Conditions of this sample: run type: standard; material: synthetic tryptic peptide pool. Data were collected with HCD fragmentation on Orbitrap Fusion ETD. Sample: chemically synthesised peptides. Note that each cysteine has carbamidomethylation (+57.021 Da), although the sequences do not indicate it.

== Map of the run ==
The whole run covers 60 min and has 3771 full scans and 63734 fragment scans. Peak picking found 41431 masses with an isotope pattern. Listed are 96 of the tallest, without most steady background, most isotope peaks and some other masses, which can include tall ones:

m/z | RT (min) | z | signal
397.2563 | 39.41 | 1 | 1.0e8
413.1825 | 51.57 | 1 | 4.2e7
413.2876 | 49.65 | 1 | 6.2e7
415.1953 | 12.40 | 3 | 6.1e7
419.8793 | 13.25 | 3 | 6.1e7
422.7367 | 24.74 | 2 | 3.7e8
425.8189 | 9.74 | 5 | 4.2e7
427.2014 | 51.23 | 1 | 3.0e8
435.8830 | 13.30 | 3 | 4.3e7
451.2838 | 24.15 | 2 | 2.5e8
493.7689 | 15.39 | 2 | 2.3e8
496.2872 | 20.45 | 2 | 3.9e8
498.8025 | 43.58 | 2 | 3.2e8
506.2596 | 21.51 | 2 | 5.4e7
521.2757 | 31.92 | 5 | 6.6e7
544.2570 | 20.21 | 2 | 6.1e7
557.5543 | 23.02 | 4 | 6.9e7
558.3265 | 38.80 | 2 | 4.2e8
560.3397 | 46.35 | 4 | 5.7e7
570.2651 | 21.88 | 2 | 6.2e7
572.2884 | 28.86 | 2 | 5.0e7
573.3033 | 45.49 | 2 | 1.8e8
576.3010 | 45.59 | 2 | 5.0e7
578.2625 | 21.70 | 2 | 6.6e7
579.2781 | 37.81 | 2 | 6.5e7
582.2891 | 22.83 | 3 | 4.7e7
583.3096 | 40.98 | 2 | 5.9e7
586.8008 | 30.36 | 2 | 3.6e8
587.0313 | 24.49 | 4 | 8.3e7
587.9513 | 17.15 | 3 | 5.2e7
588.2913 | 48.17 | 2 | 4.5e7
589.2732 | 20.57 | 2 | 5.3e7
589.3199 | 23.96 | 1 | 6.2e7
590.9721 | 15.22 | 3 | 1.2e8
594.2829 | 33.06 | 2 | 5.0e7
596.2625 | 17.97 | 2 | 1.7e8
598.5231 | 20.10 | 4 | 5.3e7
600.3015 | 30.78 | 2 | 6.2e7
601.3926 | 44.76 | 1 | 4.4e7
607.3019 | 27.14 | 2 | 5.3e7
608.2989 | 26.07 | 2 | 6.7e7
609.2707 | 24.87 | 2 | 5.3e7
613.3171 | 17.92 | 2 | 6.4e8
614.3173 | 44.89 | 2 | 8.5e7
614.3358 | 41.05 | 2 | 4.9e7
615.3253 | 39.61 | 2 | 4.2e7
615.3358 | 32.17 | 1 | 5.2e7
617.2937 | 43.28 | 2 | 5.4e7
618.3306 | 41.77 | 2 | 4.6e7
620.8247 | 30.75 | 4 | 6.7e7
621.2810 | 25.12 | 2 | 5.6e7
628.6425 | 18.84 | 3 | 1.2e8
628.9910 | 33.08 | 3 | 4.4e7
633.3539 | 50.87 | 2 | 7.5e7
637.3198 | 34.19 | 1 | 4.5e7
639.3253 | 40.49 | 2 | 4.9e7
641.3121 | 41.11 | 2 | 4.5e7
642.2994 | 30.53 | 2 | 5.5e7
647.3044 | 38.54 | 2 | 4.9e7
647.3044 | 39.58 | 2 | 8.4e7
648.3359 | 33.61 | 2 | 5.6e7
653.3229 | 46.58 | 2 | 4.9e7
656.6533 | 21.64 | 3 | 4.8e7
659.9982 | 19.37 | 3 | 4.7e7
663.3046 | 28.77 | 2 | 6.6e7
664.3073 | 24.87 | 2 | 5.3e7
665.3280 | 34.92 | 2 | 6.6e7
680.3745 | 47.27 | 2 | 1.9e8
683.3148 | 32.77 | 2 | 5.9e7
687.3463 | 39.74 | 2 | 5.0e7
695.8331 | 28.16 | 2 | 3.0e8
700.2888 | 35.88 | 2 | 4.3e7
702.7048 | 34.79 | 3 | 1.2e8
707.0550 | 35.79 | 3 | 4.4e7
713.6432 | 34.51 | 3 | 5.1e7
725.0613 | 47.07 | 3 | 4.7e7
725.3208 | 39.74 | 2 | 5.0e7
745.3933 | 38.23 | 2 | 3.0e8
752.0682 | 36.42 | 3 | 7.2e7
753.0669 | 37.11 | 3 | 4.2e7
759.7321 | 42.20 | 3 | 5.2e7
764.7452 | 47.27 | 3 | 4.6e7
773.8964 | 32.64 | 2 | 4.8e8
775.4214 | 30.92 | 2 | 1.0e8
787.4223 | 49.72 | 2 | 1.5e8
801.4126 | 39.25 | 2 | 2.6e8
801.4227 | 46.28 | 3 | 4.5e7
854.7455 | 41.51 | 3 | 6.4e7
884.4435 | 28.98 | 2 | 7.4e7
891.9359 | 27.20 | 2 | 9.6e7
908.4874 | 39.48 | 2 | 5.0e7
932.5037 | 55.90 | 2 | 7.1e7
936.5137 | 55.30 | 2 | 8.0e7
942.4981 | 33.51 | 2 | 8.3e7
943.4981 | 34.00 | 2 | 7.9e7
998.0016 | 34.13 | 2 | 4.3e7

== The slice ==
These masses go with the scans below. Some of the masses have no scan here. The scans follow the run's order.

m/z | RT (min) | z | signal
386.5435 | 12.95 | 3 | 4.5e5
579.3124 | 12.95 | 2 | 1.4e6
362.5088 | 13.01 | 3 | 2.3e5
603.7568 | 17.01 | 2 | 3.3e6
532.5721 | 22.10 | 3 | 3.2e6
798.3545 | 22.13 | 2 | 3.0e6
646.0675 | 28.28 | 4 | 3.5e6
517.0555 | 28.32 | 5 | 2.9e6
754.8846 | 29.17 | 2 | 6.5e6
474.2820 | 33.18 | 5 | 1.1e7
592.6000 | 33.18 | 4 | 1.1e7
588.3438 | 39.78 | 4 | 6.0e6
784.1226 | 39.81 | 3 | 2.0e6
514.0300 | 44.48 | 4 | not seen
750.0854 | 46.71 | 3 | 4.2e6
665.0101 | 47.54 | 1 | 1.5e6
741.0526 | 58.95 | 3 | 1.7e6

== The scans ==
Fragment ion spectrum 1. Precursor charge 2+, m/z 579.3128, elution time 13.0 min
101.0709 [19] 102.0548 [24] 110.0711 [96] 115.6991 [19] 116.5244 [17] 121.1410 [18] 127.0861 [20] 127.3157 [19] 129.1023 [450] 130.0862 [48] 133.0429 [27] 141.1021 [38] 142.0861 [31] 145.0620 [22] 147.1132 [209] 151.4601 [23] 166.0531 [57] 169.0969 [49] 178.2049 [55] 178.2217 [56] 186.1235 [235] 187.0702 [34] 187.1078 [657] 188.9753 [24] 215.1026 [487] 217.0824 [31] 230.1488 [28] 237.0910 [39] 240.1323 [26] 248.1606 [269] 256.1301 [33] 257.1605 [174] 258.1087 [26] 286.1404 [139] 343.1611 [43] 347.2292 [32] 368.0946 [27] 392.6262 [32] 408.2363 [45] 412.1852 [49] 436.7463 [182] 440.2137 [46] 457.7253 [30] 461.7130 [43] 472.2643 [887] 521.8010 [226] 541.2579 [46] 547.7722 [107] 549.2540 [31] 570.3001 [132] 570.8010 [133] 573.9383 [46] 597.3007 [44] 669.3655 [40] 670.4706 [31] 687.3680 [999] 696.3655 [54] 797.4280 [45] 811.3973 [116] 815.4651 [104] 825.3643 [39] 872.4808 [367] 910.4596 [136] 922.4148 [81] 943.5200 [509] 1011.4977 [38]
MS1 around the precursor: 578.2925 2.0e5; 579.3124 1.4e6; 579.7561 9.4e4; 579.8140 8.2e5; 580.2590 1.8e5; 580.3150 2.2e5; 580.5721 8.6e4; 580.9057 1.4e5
Best hit: DVAGKPNEVTK (prob. 0.99)
What each peak is:
E immonium	102.05
y1-H2O	129.10
y1-NH3	130.09
y1	147.11
internal GK	186.12
a2	187.11
b2	215.10
y2-H2O	230.15
y2	248.16
internal AGK	257.16
b3	286.14
b4	343.16
y3	347.23
y7 2+	408.24
y8 2+	436.75
internal PNEV	440.21
y9 2+	472.26
y10 2+	521.80
internal PNEVT	541.26
precursor-H2O 2+	570.30
precursor-NH3 2+	570.80
y6	687.37
b8	811.40
y7	815.47
y8	872.48
b9	910.46
y9	943.52

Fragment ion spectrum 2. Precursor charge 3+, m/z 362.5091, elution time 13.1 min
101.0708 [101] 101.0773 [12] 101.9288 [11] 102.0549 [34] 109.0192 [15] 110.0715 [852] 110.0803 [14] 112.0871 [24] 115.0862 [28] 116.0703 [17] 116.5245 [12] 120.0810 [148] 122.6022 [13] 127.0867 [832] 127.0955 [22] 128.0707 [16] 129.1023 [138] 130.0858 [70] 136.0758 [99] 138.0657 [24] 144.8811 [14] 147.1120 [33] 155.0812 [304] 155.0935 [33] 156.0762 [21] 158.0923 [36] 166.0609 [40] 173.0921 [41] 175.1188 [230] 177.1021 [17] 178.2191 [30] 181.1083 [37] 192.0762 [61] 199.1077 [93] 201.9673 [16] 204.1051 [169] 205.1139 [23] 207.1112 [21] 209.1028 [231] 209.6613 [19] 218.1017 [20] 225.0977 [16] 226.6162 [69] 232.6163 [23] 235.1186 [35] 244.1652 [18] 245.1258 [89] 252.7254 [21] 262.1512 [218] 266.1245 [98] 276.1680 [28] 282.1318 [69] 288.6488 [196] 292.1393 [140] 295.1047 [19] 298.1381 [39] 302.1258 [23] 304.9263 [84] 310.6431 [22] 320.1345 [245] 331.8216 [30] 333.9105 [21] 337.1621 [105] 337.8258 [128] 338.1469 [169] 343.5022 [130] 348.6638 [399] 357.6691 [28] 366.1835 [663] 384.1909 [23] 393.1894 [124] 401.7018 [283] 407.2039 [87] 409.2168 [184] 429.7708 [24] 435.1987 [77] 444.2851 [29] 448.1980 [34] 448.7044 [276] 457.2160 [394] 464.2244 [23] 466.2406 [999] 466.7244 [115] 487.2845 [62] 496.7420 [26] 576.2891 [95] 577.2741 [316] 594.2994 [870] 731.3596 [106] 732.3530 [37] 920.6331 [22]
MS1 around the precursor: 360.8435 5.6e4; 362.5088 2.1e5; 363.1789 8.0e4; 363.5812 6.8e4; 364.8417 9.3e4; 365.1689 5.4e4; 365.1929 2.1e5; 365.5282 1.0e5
Best hit: GPEAHQGFSR (prob. 0.99)
What each peak is:
Q immonium	101.07
E immonium	102.05
H immonium	110.07
R-NH3 immonium	112.09
F immonium	120.08
a2	127.09
b2	155.08
y1-NH3	158.09
y1	175.12
internal AH-CO	181.11
y3 2+	205.11
internal AH	209.10
y2-NH3	245.13
y2	262.15
internal HQ	266.12
y5-H2O 2+	288.65
internal PEA	298.14
b6 2+	310.64
internal EAH-H2O	320.13
internal AHQ	337.16
internal EAH	338.15
y9 3+	343.50
y6-NH3 2+	357.67
y6 2+	366.18
y7-NH3 2+	393.19
y7 2+	401.70
y3	409.22
internal PEAH	435.20
y8-H2O 2+	457.22
y4	466.24
y5-H2O	576.29
y5-NH3	577.27
y5	594.30
y6	731.36
y6 13C	732.35

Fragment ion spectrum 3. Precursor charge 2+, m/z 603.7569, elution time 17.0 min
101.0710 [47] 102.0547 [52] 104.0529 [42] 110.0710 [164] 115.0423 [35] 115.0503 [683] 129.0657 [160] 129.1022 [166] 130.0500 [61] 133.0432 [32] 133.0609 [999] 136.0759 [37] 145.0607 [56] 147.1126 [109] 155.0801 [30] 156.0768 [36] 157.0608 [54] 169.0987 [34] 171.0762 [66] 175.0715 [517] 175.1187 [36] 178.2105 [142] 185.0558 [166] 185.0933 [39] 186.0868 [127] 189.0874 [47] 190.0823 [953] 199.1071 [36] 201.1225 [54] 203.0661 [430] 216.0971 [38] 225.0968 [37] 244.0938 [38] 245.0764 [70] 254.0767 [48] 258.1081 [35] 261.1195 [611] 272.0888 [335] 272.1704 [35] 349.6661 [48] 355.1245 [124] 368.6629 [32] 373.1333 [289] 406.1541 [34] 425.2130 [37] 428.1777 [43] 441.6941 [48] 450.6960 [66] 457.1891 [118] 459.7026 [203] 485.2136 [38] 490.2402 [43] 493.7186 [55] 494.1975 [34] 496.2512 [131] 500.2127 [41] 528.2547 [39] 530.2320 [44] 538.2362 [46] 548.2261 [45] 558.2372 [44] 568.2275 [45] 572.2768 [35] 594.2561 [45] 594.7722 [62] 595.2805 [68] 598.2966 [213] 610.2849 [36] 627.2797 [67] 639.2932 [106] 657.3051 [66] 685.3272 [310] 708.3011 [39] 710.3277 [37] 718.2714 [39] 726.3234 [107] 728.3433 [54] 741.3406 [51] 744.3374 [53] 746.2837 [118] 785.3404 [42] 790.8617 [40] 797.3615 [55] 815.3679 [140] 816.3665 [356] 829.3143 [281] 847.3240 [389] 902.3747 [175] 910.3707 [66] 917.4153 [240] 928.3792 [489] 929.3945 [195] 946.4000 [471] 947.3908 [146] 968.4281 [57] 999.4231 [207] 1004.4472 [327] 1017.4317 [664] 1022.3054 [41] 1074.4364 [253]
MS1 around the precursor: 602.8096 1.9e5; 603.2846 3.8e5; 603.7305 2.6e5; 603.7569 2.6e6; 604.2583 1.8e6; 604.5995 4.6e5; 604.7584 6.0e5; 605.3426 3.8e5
Best hit: DSSTMSHTVAGGG (prob. 0.99)
What each peak is:
internal AG-CO	101.07
M immonium	104.05
H immonium	110.07
y2-H2O	115.05
internal AG	129.07
y2	133.06
internal ST-H2O	171.08
a2	175.07
b2-H2O	185.06
internal AGG	186.09
internal ST	189.09
y3	190.08
internal TV	201.12
b2	203.07
internal SH	225.10
y4	261.12
b3-H2O	272.09
b4-H2O	373.13
internal SHTV	425.21
internal TMSH	457.19
y11-H2O 2+	493.72
b10-H2O 2+	500.21
y7	598.30
y8	685.33
b7	746.28
y9	816.37
b8-H2O	829.31
b8	847.32
y10	917.42
b9-H2O	928.38
b9-H2O 13C	929.39
b9	946.40
b9 13C	947.39
b10-H2O	999.42
y11	1004.45
b10	1017.43

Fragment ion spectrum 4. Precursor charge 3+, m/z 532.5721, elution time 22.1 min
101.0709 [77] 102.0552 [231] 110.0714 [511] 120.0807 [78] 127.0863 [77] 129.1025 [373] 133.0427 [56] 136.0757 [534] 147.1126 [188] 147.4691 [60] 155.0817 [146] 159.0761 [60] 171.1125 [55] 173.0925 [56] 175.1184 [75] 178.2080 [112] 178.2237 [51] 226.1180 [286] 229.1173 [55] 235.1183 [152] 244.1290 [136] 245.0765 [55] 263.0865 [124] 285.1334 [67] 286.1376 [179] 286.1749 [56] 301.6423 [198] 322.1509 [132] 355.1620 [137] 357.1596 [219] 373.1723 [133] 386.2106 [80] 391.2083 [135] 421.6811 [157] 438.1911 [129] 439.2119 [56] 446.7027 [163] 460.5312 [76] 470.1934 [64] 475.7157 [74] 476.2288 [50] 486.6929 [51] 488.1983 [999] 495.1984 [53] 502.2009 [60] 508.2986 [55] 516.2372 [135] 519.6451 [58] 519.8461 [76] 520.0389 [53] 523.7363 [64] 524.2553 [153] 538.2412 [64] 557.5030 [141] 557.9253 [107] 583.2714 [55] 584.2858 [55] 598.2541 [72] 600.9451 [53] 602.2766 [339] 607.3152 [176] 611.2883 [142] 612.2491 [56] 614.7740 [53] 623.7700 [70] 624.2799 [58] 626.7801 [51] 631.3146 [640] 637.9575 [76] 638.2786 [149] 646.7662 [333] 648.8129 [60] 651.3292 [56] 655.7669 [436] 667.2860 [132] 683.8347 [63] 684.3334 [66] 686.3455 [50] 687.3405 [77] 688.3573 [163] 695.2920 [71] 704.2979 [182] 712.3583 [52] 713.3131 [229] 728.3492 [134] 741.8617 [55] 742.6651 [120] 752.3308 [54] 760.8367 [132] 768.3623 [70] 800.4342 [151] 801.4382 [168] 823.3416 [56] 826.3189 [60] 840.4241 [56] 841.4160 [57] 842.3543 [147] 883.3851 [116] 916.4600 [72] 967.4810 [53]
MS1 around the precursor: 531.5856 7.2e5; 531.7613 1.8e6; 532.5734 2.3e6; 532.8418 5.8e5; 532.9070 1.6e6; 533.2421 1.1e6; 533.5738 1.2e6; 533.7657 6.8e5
Best hit: DKEDPQEM[Oxidation]PHSPLG (prob. 0.99)
What each peak is:
Q immonium	101.07
E immonium	102.06
H immonium	110.07
y2-H2O	171.11
b2-H2O	226.12
b2	244.13
y3	286.17
internal PHS	322.15
b3-H2O	355.16
b6 2+	357.16
b3	373.17
b7 2+	421.68
b4-H2O	470.19
b8-NH3 2+	486.69
b4	488.20
b8 2+	495.20
internal PQEM[Oxidation]	502.20
y6	607.32
b10 2+	612.25
b11-H2O 2+	646.77
b11 2+	655.77
b6-H2O	695.29
b12 2+	704.30
b6	713.31
b13-NH3 2+	752.33
b13 2+	760.84
b7	842.35
y8	883.39

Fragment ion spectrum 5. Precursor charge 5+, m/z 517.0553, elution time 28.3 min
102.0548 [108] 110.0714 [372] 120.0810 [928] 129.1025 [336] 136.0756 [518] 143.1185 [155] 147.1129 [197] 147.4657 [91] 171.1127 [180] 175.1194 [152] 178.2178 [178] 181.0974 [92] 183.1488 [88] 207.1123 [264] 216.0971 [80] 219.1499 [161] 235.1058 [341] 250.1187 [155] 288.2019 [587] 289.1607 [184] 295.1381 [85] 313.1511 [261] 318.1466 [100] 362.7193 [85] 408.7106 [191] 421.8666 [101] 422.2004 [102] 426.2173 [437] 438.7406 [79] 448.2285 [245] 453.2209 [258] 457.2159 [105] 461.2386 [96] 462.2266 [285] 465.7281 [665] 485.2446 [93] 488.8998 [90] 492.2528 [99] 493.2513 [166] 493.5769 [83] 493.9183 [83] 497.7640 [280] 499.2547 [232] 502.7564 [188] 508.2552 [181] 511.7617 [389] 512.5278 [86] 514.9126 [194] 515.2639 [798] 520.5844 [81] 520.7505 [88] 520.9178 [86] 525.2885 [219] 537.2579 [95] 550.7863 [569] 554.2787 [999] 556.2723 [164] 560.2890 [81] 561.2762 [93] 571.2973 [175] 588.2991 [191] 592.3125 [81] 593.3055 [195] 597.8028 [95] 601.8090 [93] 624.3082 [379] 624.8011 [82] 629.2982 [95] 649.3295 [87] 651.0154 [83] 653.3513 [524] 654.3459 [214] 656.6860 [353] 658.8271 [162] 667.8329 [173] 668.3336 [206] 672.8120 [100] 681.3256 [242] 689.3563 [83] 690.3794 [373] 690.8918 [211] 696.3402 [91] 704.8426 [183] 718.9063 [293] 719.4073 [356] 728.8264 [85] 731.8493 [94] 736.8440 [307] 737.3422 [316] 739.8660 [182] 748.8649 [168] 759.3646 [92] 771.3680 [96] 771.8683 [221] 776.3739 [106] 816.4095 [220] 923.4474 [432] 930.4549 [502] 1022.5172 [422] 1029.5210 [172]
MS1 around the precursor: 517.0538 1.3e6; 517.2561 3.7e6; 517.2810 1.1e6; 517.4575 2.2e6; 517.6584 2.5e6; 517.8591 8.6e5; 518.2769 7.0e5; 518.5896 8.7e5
Best hit: KKDSETSFVPTNM[Oxidation]AVNYVQHNR (prob. 0.99)
What each peak is:
E immonium	102.05
H immonium	110.07
F immonium	120.08
b2 2+	129.10
Y immonium	136.08
internal AV-CO	143.12
internal AV	171.11
y1	175.12
internal SF-CO	207.11
internal TN	216.10
internal SF	235.11
y2	289.16
internal PTN-H2O	295.14
internal PTN	313.15
internal M[Oxidation]AV	318.15
y6 2+	408.71
y3	426.22
b8-H2O 2+	453.22
y7-NH3 2+	457.22
b8 2+	462.23
y7 2+	465.73
b9-H2O 2+	502.76
b9 2+	511.76
y8 2+	515.26
y13 3+	520.58
y13 3+ 13C	520.92
y4-NH3	537.26
y9 2+	550.79
y4	554.28
b10 2+	560.29
b5	588.30
b11-H2O 2+	601.81
y10 2+	624.31
y10 2+ 13C	624.80
y11-CH4SO 2+	649.33
y5	653.35
y5 13C	654.35
b12-H2O 2+	658.83
b12 2+	667.83
b12 2+ 13C	668.33
y11-NH3 2+	672.81
y11 2+	681.33
b6	689.36
y12 2+	731.85
y19 3+	737.34
b7-NH3	759.36
y13-H2O 2+	771.37
y13-NH3 2+	771.87
b7	776.37
y6	816.41
b8	923.45
y7	930.45
b9	1022.52
y8	1029.52

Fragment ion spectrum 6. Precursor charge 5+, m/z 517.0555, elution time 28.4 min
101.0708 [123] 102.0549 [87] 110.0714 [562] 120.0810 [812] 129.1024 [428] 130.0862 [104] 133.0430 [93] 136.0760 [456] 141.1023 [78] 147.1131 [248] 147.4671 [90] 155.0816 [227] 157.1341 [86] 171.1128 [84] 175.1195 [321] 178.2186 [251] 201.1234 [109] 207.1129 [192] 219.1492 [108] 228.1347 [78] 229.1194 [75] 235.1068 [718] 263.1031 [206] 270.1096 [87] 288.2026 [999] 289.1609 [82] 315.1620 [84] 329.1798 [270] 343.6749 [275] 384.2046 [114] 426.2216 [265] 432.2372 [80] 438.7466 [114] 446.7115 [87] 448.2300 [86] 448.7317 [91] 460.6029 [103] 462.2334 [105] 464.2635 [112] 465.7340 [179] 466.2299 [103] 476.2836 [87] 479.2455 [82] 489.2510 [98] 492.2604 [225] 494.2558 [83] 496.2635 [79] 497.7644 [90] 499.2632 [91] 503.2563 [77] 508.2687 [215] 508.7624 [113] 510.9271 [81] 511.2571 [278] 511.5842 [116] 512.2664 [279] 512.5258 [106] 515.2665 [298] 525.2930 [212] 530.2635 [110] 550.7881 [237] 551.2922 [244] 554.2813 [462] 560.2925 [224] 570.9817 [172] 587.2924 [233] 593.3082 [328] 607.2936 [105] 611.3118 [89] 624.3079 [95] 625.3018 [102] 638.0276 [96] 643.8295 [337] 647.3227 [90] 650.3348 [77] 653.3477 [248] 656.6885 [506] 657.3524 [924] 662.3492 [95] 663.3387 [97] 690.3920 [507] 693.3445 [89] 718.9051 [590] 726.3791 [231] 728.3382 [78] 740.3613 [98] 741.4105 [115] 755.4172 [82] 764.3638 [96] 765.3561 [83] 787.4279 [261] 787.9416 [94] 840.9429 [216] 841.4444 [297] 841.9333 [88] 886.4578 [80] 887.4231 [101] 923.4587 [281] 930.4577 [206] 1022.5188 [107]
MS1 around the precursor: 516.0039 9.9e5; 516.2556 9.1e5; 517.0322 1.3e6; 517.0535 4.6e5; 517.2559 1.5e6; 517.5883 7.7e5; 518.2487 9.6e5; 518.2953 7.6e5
The same precursor as scan 5 and at about the same time. Shared peaks include scan 5's y3, y4, y5, y7, y7 2+, y8 2+, y9 2+ and y10 2+.
Best hit: KKDSETSFVPTNM[Oxidation]AVNYVQHNR (prob. 0.99)
What each peak is:
Q immonium	101.07
E immonium	102.05
H immonium	110.07
F immonium	120.08
b2 2+	129.10
Y immonium	136.08
y1	175.12
y2	289.16
y3	426.22
b8 2+	462.23
y7 2+	465.73
y7 2+ 13C	466.23
internal VQHN	479.25
b9-NH3 2+	503.26
y8 2+	515.27
y9 2+	550.79
y9 2+ 13C	551.29
y4	554.28
b10 2+	560.29
y10 2+	624.31
y5	653.35
b8	923.46
y7	930.46
b9	1022.52

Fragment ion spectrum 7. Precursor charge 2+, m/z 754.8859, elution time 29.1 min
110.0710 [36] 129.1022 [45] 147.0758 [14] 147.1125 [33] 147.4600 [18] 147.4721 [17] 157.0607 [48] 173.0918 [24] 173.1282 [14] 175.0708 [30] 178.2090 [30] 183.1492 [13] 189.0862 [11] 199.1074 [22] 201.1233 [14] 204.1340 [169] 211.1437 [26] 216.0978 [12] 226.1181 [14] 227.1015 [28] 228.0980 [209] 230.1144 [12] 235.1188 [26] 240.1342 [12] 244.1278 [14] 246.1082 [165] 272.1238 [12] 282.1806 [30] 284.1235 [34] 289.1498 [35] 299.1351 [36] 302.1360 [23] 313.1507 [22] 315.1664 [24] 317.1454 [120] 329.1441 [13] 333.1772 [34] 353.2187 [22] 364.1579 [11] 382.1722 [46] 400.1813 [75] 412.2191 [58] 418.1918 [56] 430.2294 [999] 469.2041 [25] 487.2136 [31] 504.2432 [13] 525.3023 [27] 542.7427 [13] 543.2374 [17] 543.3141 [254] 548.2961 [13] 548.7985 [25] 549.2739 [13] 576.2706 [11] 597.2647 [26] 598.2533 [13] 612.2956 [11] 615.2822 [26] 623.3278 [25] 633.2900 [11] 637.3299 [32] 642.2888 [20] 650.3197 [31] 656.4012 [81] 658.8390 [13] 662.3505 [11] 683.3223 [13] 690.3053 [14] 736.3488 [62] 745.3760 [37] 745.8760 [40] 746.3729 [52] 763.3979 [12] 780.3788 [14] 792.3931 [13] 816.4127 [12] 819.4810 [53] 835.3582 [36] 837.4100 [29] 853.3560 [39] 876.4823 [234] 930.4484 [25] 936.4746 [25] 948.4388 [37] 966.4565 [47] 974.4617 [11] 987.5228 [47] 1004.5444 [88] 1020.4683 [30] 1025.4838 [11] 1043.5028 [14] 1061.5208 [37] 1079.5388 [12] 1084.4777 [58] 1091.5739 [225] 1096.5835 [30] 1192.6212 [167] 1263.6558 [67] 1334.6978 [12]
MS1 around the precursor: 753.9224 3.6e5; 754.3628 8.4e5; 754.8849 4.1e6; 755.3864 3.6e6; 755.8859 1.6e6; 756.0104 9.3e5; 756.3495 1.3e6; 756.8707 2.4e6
Best hit: SSAATSQGYILPEGK (prob. 0.99)
What each peak is:
y1-H2O	129.10
a2	147.08
y1	147.11
b2-H2O	157.06
internal AT	173.09
b2	175.07
internal LP-CO	183.15
internal TS	189.09
internal PE-CO	199.11
y2	204.13
internal LP	211.14
internal SQ	216.10
internal AAT-H2O	226.12
internal PE	227.10
b3-H2O	228.10
internal SAA	230.11
internal AAT	244.13
b3	246.11
internal PEG	284.12
a4	289.15
b4-H2O	299.14
y3-H2O	315.17
b4	317.15
y3	333.18
b5-H2O	400.18
y4-H2O	412.22
b5	418.19
y4	430.23
b6-H2O	487.21
y5-H2O	525.30
y5	543.31
y12-H2O 2+	623.33
b7	633.29
y6	656.40
y13-H2O 2+	658.84
b8	690.31
precursor-H2O 2+	745.88
precursor-NH3 2+	746.37
b9-H2O	835.36
y8	876.48
b10-H2O	948.44
b10	966.46
y9-NH3	987.52
y9	1004.54
b11-H2O	1061.52
b11	1079.54
y10	1091.57
y11	1192.62
y12	1263.66
y13	1334.70

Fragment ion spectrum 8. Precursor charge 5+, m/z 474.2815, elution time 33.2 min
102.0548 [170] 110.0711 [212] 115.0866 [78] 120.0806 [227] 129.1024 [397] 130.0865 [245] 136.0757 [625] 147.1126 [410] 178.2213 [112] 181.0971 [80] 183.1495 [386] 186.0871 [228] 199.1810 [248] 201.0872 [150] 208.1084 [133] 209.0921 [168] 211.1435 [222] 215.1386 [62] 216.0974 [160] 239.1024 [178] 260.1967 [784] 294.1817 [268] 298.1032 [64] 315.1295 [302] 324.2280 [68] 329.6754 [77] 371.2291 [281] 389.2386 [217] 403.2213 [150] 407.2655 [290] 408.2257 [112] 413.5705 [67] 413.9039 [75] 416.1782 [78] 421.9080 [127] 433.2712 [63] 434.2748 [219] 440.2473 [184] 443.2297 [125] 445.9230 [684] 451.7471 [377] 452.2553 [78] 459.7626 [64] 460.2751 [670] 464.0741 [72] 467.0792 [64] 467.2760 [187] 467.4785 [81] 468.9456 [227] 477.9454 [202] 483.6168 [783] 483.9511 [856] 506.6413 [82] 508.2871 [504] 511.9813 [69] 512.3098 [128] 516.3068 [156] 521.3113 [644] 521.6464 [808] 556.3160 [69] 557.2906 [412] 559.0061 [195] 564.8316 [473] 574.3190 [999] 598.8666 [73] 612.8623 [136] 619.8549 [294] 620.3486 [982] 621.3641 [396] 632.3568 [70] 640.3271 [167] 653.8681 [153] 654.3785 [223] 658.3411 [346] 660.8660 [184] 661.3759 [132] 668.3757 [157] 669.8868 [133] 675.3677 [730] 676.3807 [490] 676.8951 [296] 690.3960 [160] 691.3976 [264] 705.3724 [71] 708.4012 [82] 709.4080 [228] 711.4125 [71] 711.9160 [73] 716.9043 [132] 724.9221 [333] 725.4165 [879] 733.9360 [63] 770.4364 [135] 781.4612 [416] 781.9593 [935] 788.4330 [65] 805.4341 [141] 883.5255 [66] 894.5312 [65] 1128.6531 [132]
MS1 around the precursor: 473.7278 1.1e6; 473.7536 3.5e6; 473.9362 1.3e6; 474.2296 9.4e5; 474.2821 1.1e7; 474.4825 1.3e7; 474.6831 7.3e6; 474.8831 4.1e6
Best hit: QPLLPHKKGEQPLLLTNAELK (prob. 0.90)
What each peak is:
E immonium	102.05
H immonium	110.07
y1-H2O	129.10
y1-NH3	130.09
y1	147.11
internal PL-CO	183.15
internal NA	186.09
internal AE	201.09
b2-H2O	208.11
b2-NH3	209.09
internal PL	211.14
internal LT	215.14
internal TN	216.10
y2	260.20
internal GEQ	315.13
internal PLL	324.23
y6-NH3 2+	329.68
y3-H2O	371.23
y3	389.24
internal TNAE	416.18
b4-H2O	434.27
internal KGEQ	443.23
y4	460.28
y5-NH3	557.29
b10 2+	564.83
y5	574.32
b11-H2O 2+	619.85
y6-NH3	658.34
y6	675.37
y12-NH3 2+	676.38
b13-H2O 2+	724.92
b13-NH3 2+	725.42
y7-H2O	770.44
b14-H2O 2+	781.46
b14-NH3 2+	781.96
y8-H2O	883.53
b10	1128.65

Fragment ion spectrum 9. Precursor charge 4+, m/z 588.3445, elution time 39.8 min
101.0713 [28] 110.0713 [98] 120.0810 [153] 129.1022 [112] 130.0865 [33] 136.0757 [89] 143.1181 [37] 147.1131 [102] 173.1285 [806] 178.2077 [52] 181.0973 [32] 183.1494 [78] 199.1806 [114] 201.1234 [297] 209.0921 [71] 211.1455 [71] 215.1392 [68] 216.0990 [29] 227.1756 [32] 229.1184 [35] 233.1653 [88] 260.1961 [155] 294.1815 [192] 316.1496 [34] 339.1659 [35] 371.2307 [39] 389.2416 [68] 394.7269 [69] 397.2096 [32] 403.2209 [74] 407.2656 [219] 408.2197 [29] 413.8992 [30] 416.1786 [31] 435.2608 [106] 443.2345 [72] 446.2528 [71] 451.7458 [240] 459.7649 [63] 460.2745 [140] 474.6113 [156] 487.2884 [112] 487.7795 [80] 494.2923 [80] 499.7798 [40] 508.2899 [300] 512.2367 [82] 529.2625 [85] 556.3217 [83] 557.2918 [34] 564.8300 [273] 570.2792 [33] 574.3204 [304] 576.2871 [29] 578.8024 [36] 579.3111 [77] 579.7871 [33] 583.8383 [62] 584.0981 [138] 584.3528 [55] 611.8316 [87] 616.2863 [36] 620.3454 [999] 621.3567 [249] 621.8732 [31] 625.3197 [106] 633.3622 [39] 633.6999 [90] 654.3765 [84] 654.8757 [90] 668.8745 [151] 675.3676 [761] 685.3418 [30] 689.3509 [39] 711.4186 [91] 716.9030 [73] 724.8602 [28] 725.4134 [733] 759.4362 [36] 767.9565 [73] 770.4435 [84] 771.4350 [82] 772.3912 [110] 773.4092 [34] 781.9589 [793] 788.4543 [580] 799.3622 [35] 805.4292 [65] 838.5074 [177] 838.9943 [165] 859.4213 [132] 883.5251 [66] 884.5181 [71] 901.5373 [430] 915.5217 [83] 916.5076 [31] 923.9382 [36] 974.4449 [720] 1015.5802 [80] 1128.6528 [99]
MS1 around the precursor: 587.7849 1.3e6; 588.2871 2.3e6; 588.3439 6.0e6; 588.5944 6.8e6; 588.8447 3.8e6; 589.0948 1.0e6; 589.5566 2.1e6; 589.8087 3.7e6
Relative to scan 8, this peptide measures about 17.02 Da lighter. The peaks in common include that scan's y1, y2, y3, y4, y5 and y6. Moved by the same mass, divided by the ion's charge: scan 8's b10 2+ to 556.32.
Best hit: [Gln->pyro-Glu]-QPLLPHKKGEQPLLLTNAELK (prob. 0.99)
What each peak is:
Q immonium	101.07
H immonium	110.07
y1-H2O	129.10
y1-NH3	130.09
y1	147.11
a2	181.10
internal PL-CO	183.15
internal LL-CO	199.18
b2	209.09
internal PL	211.15
internal LT	215.14
internal TN	216.10
internal LL	227.18
y2	260.20
a3	294.18
y3-H2O	371.23
y3	389.24
y7 2+	394.73
a4	407.27
b11 3+	413.90
internal TNAE	416.18
b4	435.26
b12 3+	446.25
y4	460.27
b10 2+	556.32
y5-NH3	557.29
y5	574.32
precursor-H2O 4+	583.84
precursor-H2O 4+ 13C	584.10
precursor-H2O 4+ 13C2	584.35
b11-NH3 2+	611.83
b11 2+	620.35
b12 2+	668.87
y6	675.37
b13-NH3 2+	716.90
b13 2+	725.41
y7-H2O	770.44
y7-NH3	771.44
b14 2+	781.96
y7	788.45
b15 2+	838.51
y8-H2O	883.53
y8-NH3	884.52
y8	901.54

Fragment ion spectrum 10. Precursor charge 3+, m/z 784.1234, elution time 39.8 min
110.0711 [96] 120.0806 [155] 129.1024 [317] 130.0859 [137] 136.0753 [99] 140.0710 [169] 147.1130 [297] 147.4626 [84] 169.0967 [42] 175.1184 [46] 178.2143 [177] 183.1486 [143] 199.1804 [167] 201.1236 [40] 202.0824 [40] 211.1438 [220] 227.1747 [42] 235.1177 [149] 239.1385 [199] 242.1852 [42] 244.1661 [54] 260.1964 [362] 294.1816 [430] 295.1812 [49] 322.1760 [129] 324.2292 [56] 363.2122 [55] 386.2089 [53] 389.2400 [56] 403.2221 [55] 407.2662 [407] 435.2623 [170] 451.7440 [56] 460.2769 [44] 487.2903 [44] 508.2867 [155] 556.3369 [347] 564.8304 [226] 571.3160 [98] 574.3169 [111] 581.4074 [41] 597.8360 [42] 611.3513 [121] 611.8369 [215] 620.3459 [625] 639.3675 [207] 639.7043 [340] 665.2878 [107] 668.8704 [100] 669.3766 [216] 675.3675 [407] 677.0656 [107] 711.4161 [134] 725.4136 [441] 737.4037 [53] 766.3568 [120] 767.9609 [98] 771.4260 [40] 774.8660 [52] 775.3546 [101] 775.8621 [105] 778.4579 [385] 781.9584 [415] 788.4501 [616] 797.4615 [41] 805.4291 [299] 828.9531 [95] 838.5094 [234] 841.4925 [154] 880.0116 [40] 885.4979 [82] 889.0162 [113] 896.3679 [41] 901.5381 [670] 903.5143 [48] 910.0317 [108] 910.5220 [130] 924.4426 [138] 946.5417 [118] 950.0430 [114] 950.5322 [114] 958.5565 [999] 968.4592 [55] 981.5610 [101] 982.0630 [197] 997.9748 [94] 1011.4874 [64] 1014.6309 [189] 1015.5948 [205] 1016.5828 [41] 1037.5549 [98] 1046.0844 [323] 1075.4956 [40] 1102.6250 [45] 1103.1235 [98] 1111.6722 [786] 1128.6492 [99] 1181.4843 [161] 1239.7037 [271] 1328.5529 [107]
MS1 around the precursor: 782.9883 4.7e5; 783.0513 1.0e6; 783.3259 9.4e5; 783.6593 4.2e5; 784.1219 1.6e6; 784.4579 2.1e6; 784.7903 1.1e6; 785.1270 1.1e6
The same neutral mass as scan 9, at another charge and at about the same time. Recurring here: that scan's y1, y2, y3, y4, y5, y6, y7 and y8.
Best hit: [Gln->pyro-Glu]-QPLLPHKKGEQPLLLTNAELK (prob. 0.98)
What each peak is:
H immonium	110.07
y1-H2O	129.10
y1-NH3	130.09
y1	147.11
internal PL-CO	183.15
internal LL-CO	199.18
internal PL	211.14
internal LL	227.17
internal PH	235.12
y2-H2O	242.19
y2	260.20
a3	294.18
a3 13C	295.18
b3	322.18
internal PLL	324.23
internal PHK	363.21
y3	389.24
a4	407.27
b4	435.26
y4	460.28
y5	574.32
b11-NH3 2+	611.84
b11 2+	620.35
b12 2+	668.87
b6	669.38
y6	675.37
y18 3+	677.07
b13 2+	725.41
y7-NH3	771.43
precursor-NH3 3+	778.46
b14 2+	781.96
y7	788.45
b7	797.46
b15 2+	838.51
y15 2+	841.49
b16-H2O 2+	880.01
b16 2+	889.02
y8	901.54
y16 2+	910.03
y16 2+ 13C	910.52
y17-NH3 2+	950.04
y17-NH3 2+ 13C	950.53
y17 2+	958.56
b18 2+	981.56
b18 2+ 13C	982.06
y9	1014.63
b19-NH3 2+	1037.55
b19 2+	1046.08
b20 2+	1102.63
b20 2+ 13C	1103.12
y10	1111.67
b11	1239.70

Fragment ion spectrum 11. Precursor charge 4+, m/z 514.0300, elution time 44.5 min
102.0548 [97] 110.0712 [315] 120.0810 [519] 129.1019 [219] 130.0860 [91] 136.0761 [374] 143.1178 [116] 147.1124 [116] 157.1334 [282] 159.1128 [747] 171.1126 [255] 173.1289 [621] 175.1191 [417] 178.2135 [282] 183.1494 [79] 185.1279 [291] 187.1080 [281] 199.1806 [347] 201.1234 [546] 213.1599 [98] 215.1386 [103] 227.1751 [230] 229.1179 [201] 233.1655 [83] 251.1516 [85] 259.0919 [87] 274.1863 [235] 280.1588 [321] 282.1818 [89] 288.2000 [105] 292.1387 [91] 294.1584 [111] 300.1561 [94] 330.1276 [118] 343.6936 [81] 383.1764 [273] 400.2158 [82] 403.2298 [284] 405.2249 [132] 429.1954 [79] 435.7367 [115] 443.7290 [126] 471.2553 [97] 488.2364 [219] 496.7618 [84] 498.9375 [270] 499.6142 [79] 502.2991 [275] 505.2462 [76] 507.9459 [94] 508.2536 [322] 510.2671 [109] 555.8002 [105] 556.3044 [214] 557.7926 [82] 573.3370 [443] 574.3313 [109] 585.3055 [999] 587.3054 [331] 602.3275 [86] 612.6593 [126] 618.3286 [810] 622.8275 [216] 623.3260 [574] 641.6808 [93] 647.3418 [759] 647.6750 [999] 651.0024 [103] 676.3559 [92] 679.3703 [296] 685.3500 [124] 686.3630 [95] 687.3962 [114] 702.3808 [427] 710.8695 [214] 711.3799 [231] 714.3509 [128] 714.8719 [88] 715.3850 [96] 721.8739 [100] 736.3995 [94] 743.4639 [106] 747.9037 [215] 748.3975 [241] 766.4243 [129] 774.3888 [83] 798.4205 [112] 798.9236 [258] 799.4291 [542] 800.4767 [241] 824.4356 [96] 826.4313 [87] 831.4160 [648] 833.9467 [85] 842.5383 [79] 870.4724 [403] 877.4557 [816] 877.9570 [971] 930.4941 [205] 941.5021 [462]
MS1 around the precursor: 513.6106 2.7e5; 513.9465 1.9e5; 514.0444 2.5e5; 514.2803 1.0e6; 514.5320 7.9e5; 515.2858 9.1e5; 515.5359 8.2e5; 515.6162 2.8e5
Best hit: LSVSATHLADKVEEAVLDR (prob. 0.99)
What each peak is:
E immonium	102.05
H immonium	110.07
a2	173.13
y1	175.12
b2	201.12
b3-H2O	282.18
internal LAD	300.16
internal EEA	330.13
y3	403.23
b8 2+	405.22
internal VEEA	429.20
y13 3+	498.94
y4	502.30
y15 3+	556.30
y5	573.34
y5 13C	574.33
y16 3+	585.31
y10 2+	587.31
y17 3+	618.33
y11 2+	622.83
y18 3+	647.34
y18 3+ 13C	647.68
b13 2+	676.36
y12 2+	679.37
y6-NH3	685.35
y6-NH3 13C	686.36
y6	702.38
y13 2+	747.90
y13 2+ 13C	748.40
y14 2+	798.42
y7	831.42
y15 2+	833.95
y16 2+	877.46
y16 2+ 13C	877.96
y8	930.49

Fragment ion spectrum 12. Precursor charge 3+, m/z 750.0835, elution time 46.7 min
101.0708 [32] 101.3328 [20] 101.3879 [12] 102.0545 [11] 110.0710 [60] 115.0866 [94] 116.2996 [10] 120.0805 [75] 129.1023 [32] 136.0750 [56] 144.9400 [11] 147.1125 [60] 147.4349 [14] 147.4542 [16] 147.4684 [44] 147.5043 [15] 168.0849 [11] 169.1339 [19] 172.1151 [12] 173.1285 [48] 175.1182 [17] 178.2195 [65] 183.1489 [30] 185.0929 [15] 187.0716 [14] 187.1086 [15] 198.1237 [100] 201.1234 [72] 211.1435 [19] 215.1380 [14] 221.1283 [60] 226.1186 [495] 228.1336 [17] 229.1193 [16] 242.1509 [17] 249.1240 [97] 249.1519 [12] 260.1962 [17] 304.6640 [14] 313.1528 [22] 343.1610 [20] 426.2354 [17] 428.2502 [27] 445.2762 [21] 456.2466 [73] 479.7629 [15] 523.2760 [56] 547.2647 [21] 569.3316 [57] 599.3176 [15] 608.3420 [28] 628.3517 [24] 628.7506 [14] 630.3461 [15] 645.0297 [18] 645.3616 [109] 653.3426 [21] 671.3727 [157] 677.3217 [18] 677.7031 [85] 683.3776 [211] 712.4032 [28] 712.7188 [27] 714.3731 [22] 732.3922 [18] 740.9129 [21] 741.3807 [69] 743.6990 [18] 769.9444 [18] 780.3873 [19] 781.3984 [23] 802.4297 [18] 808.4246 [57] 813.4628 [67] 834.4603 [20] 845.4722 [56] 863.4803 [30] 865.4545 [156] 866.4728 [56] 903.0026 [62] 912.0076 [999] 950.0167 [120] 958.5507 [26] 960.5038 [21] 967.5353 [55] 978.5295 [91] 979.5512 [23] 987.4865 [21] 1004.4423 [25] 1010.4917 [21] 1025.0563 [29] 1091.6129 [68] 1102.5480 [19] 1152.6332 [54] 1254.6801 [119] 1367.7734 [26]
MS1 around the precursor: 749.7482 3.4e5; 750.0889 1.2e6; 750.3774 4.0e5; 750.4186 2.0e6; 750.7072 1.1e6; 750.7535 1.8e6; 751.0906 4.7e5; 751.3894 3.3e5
Best hit: ISPQPSTGLIYLIGHPEGQIK (prob. 0.99)
What each peak is:
Q immonium	101.07
E immonium	102.05
H immonium	110.07
y1-H2O	129.10
Y immonium	136.08
y1	147.11
a2	173.13
internal SP	185.09
internal EG	187.07
internal PQ-CO	198.12
b2	201.12
internal PQ	226.12
internal QI	242.15
y2	260.20
internal SPQ	313.15
internal PSTG	343.16
b4	426.24
y4-NH3	428.25
y4	445.28
internal PSTGL	456.25
b5	523.28
internal PSTGLI	569.33
y6	671.37
y19 3+	683.38
y7	808.42
y16 2+	863.48
y8	865.45
y17-H2O 2+	903.00
y17 2+	912.01
y18-NH3 2+	967.54
y9	978.53
y10	1091.61
y11	1254.68
y12	1367.77

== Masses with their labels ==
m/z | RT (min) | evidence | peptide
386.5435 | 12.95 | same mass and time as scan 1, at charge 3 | DVAGKPNEVTK
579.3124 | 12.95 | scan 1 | DVAGKPNEVTK
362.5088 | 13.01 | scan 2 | GPEAHQGFSR
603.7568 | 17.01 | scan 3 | DSSTMSHTVAGGG
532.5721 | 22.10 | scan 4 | DKEDPQEM[Oxidation]PHSPLG
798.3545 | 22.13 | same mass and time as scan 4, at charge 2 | DKEDPQEM[Oxidation]PHSPLG
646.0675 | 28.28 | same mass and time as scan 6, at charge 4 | KKDSETSFVPTNM[Oxidation]AVNYVQHNR
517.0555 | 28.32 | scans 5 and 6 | KKDSETSFVPTNM[Oxidation]AVNYVQHNR
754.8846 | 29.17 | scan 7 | SSAATSQGYILPEGK
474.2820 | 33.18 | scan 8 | QPLLPHKKGEQPLLLTNAELK
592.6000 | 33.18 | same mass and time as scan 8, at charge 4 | QPLLPHKKGEQPLLLTNAELK
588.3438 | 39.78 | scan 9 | [Gln->pyro-Glu]-QPLLPHKKGEQPLLLTNAELK
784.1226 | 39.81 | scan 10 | [Gln->pyro-Glu]-QPLLPHKKGEQPLLLTNAELK
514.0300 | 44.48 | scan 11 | LSVSATHLADKVEEAVLDR
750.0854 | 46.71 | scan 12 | ISPQPSTGLIYLIGHPEGQIK
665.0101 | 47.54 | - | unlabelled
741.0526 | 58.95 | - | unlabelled